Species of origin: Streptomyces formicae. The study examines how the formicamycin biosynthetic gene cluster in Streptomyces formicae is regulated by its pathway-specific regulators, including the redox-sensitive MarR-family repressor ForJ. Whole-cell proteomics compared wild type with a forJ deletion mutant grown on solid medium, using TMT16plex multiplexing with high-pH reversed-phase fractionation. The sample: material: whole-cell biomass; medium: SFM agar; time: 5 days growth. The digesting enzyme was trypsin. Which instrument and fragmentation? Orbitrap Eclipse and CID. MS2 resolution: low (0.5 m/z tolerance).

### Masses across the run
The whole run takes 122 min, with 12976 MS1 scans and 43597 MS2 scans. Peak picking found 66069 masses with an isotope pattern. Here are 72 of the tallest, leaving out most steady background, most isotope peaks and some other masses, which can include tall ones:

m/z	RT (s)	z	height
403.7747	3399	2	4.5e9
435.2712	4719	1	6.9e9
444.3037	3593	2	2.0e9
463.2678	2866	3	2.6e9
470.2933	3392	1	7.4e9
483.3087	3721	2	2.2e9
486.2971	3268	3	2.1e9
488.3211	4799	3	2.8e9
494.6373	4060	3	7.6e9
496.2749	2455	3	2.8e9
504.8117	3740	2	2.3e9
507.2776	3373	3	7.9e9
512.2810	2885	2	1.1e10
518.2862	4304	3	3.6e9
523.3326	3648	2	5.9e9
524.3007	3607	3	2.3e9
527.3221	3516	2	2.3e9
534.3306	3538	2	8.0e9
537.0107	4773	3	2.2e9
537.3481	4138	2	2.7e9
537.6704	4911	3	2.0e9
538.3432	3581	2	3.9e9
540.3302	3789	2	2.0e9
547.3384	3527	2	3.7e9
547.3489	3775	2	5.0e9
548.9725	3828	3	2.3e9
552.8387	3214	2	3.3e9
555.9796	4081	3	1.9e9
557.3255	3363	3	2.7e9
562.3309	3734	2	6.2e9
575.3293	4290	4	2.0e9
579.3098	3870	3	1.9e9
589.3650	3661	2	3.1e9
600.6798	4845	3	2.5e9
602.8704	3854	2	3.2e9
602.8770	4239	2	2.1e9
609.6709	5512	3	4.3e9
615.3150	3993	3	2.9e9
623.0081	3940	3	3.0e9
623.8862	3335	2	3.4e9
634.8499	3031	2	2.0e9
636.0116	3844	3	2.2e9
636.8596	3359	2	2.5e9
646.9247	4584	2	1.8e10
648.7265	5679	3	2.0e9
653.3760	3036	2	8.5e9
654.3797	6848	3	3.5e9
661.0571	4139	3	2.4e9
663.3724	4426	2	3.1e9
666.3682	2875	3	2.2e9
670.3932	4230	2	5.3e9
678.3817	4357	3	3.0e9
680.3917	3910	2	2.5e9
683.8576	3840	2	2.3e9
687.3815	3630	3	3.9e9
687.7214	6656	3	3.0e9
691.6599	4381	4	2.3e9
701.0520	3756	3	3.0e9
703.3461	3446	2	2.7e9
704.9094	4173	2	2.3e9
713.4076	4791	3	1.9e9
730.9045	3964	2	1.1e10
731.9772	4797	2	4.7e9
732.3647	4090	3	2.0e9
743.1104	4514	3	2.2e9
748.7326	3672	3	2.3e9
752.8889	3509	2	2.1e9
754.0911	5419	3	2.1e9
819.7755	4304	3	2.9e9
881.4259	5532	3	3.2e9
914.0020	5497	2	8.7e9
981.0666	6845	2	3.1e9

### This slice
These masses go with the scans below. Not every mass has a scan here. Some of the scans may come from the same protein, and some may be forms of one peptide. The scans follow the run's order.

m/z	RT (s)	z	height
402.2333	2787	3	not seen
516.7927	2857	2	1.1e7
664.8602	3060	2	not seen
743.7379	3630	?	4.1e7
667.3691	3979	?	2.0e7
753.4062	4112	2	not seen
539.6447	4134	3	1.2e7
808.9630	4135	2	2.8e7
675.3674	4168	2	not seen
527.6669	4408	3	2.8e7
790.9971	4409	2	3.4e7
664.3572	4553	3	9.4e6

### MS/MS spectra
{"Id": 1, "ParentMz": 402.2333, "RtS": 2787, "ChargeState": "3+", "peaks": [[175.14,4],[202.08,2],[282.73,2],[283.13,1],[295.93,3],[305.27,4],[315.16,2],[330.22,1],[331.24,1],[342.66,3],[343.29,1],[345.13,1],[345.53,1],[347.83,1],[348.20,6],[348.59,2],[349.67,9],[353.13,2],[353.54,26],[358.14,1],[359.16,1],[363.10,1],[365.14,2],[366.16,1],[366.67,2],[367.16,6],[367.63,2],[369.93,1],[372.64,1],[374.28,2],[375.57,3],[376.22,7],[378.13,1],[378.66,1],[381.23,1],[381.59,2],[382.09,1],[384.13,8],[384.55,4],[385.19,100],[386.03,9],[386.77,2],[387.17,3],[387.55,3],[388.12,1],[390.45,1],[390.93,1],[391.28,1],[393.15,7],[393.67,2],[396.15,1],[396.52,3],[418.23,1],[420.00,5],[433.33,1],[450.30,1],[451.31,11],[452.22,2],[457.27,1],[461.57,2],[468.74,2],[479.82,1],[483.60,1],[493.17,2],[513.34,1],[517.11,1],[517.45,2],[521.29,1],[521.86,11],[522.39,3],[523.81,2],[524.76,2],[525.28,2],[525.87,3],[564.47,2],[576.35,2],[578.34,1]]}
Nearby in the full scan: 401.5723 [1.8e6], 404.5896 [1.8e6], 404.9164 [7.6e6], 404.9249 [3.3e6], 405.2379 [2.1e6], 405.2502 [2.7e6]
Possible identities: no peptide assigned

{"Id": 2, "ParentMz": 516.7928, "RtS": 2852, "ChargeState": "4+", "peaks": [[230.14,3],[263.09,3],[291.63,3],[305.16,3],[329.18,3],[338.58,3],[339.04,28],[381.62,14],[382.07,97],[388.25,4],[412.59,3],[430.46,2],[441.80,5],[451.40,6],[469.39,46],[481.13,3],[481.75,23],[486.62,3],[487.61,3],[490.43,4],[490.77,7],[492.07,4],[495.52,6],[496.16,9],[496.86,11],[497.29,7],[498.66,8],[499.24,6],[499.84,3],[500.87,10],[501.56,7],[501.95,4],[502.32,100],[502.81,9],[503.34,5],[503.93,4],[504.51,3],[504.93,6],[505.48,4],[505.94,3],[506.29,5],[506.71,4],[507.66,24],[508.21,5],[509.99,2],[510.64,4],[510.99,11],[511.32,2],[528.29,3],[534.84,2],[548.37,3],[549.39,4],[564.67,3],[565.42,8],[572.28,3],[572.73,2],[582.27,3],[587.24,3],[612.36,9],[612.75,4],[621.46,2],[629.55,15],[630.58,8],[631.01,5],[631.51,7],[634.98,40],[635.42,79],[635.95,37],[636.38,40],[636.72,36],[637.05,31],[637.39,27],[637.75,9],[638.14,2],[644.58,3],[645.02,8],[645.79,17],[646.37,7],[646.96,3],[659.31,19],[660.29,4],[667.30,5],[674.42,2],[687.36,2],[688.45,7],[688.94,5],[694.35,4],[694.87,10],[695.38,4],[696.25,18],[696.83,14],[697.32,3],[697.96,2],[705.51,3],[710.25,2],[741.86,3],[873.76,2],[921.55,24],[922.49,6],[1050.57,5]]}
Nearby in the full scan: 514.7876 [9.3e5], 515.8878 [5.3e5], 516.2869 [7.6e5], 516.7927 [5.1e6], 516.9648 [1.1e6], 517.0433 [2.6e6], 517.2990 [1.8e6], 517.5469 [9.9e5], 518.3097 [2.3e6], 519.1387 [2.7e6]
Possible identities: unassigned

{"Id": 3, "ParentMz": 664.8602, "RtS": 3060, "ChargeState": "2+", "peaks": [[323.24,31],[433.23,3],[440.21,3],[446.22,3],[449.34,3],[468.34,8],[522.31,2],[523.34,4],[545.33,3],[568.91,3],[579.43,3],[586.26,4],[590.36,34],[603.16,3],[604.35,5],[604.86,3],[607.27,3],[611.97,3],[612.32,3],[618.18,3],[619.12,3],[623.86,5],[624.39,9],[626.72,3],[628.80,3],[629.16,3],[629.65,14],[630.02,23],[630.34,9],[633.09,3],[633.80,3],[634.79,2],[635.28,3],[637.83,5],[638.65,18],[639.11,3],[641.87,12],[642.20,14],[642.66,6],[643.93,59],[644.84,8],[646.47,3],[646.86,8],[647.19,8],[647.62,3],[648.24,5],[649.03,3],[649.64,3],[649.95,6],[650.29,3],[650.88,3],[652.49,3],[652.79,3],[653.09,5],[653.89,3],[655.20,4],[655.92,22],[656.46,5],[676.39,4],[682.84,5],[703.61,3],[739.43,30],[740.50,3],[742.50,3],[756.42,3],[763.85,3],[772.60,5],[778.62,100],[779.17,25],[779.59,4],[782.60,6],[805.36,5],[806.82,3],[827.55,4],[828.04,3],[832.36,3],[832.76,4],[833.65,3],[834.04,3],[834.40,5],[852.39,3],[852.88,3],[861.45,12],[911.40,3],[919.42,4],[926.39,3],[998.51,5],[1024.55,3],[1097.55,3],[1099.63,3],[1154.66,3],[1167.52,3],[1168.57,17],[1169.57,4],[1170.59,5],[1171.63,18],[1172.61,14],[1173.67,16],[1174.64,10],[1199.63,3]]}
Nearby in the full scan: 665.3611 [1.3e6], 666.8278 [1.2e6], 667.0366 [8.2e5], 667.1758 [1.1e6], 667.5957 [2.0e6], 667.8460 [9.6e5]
Possible identities:
1. (+304.21)-YGVDTSAVGR	0.90
Fragment assignments: [(468.34, "b1+"), (590.36, "y6+"), (624.39, "b3+"), (655.92, "precursor-H2O++"), (739.43, "b4+"), (740.50, "b4+ 13C"), (861.45, "y9+"), (998.51, "b7+"), (1097.55, "b8+"), (1154.66, "b9+")]

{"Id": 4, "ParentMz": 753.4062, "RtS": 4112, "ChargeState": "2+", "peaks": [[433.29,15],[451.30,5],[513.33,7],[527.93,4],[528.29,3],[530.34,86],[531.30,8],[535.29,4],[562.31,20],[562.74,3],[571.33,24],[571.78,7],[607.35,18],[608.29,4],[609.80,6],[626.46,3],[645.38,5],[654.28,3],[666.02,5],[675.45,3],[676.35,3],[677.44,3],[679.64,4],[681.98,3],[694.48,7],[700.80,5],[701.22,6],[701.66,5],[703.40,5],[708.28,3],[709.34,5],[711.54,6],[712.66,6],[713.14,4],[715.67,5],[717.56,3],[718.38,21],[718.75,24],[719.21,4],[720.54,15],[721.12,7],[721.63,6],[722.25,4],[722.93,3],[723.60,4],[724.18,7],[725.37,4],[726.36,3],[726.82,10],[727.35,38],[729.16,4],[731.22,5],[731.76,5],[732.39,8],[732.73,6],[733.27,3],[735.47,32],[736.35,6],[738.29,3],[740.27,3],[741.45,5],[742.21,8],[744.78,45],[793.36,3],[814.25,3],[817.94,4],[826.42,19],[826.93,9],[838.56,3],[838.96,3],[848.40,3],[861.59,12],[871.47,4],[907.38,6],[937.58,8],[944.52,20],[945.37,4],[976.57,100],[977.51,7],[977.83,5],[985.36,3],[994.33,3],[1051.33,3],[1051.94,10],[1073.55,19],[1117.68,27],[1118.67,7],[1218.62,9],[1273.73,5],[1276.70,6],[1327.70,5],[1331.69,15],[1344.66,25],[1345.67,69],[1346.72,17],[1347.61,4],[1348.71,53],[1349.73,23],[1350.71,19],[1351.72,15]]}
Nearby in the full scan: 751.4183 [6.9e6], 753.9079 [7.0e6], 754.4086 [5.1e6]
Possible identities:
1. (+304.21)-QEWLDNQLR	0.99
Fragment assignments: [(433.29, "b1+"), (513.33, "y4-NH3+"), (530.34, "y4+"), (531.30, "y4+ 13C"), (562.31, "b2+"), (645.38, "y5+"), (720.54, "a3+"), (741.45, "y6-NH3+"), (744.78, "precursor-H2O++"), (861.59, "b4+"), (944.52, "y7+"), (945.37, "y7+ 13C"), (976.57, "b5+"), (977.51, "b5+ 13C"), (1073.55, "y8+"), (1218.62, "b7+"), (1331.69, "b8+")]

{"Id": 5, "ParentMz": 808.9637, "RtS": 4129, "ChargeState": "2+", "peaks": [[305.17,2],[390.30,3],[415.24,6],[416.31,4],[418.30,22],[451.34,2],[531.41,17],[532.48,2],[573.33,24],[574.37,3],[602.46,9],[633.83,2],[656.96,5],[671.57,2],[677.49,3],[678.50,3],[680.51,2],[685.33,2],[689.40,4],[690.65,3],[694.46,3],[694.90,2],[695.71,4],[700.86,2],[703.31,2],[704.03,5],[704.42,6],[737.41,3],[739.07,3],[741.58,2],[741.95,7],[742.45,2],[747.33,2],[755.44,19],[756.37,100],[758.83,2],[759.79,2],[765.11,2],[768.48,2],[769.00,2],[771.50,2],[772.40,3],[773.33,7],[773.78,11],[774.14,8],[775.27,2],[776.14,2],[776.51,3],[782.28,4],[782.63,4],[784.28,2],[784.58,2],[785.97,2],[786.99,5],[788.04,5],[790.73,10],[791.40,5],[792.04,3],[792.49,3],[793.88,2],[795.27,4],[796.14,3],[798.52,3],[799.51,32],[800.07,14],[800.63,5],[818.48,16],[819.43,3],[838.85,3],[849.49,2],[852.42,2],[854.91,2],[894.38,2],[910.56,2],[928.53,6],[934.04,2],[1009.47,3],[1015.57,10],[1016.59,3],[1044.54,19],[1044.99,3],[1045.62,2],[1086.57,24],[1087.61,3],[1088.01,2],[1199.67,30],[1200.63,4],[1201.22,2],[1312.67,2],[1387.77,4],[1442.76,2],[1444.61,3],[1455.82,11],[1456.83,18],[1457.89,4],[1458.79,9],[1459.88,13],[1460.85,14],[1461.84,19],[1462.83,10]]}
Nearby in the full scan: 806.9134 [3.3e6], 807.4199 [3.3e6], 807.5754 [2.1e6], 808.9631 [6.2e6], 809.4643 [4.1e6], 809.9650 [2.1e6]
Possible identities:
1. (+304.21)-LIASEPEPLTSR	0.99
Fragment assignments: [(390.30, "a1+"), (418.30, "b1+"), (531.41, "b2+"), (532.48, "b2+ 13C"), (573.33, "y5+"), (602.46, "b3+"), (689.40, "b4+"), (799.51, "y7+"), (800.07, "precursor-H2O++"), (818.48, "b5+"), (819.43, "b5+ 13C"), (910.56, "y8-H2O+"), (928.53, "y8+"), (1015.57, "y9+"), (1044.54, "b7+"), (1086.57, "y10+"), (1087.61, "y10+ 13C"), (1199.67, "y11+"), (1200.63, "y11+ 13C")]

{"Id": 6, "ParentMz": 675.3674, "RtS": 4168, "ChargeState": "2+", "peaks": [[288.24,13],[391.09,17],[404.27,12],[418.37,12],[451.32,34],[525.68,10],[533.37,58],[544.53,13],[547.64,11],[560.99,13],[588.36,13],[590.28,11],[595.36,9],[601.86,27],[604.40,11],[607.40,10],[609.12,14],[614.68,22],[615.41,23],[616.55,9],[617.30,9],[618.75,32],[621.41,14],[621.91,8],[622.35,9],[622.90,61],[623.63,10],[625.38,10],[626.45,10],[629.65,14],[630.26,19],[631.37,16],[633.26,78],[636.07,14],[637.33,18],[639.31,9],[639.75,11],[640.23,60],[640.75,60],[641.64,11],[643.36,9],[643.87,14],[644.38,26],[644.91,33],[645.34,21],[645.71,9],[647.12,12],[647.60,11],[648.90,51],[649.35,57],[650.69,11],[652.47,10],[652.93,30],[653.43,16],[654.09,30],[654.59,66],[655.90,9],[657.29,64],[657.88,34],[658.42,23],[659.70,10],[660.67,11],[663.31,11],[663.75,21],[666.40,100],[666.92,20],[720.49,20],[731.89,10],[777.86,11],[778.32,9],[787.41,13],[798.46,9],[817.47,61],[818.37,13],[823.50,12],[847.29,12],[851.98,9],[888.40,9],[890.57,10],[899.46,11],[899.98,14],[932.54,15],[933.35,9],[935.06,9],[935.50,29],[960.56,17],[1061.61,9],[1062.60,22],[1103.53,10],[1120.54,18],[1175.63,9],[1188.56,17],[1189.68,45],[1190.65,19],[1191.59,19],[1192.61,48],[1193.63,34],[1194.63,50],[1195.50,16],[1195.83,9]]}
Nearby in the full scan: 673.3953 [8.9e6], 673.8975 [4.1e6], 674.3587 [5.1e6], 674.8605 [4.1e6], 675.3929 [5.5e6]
Possible identities:
1. (+304.21)-LDHFAWTR	0.35
Fragment assignments: [(418.37, "b1+"), (533.37, "y4+ or b2+"), (652.47, "b3-H2O+"), (666.40, "precursor-H2O++"), (817.47, "y6+"), (818.37, "y6+ 13C"), (888.40, "b5+"), (932.54, "y7+"), (933.35, "y7+ 13C"), (1175.63, "b7+")]

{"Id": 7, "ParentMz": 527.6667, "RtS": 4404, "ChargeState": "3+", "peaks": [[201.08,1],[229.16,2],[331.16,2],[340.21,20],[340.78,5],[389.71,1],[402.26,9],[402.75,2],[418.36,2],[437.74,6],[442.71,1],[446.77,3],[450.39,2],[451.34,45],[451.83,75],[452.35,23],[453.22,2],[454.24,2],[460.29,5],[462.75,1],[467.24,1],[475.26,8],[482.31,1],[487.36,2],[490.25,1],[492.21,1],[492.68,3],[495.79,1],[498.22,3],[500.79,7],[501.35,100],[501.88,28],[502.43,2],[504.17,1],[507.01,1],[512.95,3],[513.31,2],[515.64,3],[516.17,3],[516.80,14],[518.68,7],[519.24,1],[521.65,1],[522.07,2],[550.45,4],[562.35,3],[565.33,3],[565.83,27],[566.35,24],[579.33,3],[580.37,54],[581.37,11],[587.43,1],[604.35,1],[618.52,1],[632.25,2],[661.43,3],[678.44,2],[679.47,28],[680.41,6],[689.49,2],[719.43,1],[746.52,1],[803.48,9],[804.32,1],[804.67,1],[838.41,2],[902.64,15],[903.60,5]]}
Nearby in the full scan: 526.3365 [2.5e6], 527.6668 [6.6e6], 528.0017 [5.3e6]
Possible identities:
1. (+304.21)-SLLAGGVVEK(+304.21)	0.99
Fragment assignments: [(340.21, "y3++"), (402.26, "b6++"), (437.74, "y6-H2O++"), (446.77, "y6++"), (451.34, "y1+"), (451.83, "b7++"), (487.36, "b2-H2O+"), (501.35, "b8++"), (562.35, "y2-H2O+"), (565.83, "b9++"), (580.37, "y2+"), (581.37, "y2+ 13C"), (679.47, "y3+"), (680.41, "y3+ 13C"), (803.48, "b6+"), (804.32, "b6+ 13C"), (902.64, "b7+"), (903.60, "b7+ 13C")]

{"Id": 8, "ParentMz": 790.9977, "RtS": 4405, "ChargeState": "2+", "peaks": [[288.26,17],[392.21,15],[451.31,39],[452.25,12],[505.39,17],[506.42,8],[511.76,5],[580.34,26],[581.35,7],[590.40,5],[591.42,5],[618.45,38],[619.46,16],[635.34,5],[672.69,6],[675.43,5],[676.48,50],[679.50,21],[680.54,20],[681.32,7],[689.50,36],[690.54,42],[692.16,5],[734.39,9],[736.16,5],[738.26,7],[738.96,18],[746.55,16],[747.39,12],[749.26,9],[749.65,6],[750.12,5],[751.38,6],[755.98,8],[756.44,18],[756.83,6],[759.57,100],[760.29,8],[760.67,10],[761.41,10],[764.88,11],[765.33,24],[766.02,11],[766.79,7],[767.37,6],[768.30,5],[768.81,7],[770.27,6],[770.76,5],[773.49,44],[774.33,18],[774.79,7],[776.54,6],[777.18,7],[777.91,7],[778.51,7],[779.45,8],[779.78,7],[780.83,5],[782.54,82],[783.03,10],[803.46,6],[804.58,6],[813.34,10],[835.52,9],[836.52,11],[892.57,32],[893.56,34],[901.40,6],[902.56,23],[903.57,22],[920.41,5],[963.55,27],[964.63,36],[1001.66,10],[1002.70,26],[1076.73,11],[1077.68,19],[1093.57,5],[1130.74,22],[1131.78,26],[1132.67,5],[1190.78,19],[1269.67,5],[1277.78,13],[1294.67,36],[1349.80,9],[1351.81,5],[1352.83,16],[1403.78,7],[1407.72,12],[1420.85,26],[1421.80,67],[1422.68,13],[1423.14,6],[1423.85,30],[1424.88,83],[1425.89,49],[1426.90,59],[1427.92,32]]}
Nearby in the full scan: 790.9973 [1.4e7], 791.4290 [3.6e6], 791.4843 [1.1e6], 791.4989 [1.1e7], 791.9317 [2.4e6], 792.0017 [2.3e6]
Same neutral mass as scan 7, in a different charge state and at about the same time. Recurring here: that scan's b6+, b7+, y1+, y2+ and y3+.
Possible identities:
1. (+304.21)-SLLAGGVVEK(+304.21)	0.99
Fragment assignments: [(392.21, "b1+"), (451.31, "y1+"), (452.25, "y1+ 13C"), (505.39, "b2+"), (506.42, "b2+ 13C"), (580.34, "y2+"), (581.35, "y2+ 13C"), (590.40, "a3+"), (618.45, "b3+"), (619.46, "b3+ 13C"), (679.50, "y3+"), (689.50, "b4+"), (746.55, "b5+"), (761.41, "y4-NH3+"), (778.51, "y4+"), (803.46, "b6+"), (835.52, "y5+"), (892.57, "y6+"), (902.56, "b7+"), (963.55, "y7+"), (1001.66, "b8+"), (1076.73, "y8+"), (1130.74, "b9+")]

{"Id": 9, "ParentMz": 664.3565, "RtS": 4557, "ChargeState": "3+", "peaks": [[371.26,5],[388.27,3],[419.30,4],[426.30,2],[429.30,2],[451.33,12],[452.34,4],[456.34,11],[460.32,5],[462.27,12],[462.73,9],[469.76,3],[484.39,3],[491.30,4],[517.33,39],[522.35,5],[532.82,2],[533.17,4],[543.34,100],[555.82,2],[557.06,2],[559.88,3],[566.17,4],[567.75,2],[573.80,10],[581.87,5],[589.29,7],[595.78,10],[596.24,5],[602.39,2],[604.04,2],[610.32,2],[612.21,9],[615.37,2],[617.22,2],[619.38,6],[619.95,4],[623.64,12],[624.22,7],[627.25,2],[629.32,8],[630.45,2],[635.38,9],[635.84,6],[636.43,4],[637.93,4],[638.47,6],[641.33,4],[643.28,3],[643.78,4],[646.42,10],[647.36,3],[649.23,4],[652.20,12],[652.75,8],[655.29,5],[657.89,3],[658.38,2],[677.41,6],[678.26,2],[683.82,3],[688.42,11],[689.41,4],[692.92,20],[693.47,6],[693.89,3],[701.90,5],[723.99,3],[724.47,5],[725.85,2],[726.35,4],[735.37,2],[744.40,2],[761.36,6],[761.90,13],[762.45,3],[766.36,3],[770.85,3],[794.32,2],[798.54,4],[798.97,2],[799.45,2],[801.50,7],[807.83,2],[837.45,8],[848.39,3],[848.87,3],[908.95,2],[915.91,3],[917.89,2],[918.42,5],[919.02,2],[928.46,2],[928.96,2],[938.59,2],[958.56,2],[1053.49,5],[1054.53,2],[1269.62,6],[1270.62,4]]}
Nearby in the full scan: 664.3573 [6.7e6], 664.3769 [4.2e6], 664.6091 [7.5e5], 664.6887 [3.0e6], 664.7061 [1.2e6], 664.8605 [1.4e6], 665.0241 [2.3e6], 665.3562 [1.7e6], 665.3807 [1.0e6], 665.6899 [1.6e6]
Possible identities:
1. (+304.21)-VGTDGFGDHLVETIAR	0.99
Fragment assignments: [(460.32, "y4+"), (589.29, "y5+"), (595.78, "b9++"), (652.20, "b10++"), (677.41, "b4+"), (678.26, "b4+ 13C"), (688.42, "y6+"), (689.41, "y6+ 13C"), (692.92, "b11-H2O++"), (801.50, "y7+")]

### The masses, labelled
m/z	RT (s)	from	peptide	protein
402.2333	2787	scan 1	not assigned	-
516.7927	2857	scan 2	not assigned	-
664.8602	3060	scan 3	(+304.21)-YGVDTSAVGR	2-dehydro-3-deoxygluconate kinase (A0A291QF55)
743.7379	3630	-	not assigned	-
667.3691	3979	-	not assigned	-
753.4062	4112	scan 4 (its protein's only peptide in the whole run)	(+304.21)-QEWLDNQLR	Macromolecule metabolism, macromolecule synthesis, modification, proteins and peptides-translation and modification (A0A291Q1C8) (rests on one peptide)
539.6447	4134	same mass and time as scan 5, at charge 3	(+304.21)-LIASEPEPLTSR	Putative ATP-dependent helicase (A0A291Q215)
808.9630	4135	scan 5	(+304.21)-LIASEPEPLTSR	Putative ATP-dependent helicase (A0A291Q215)
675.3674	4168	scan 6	(+304.21)-LDHFAWTR (only a guess)	Hydrolase of the alpha/beta superfamily (A0A291Q600), if the peptide is right
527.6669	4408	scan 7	(+304.21)-SLLAGGVVEK(+304.21)	Putative ATP-dependent helicase (A0A291Q215)
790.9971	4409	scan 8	(+304.21)-SLLAGGVVEK(+304.21)	Putative ATP-dependent helicase (A0A291Q215)
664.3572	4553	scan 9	(+304.21)-VGTDGFGDHLVETIAR	2-dehydro-3-deoxygluconate kinase (A0A291QF55)

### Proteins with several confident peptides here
- Scans 3 and 9: 2 peptides of 2-dehydro-3-deoxygluconate kinase (KY5_5128, A0A291QF55). These scans cover residues 52-77 of its 339 residues.
- Scans 5, 7 and 8: 2 peptides of Putative ATP-dependent helicase (KY5_0529, A0A291Q215). These scans cover residues 418-429 and 478-487 of its 837 residues.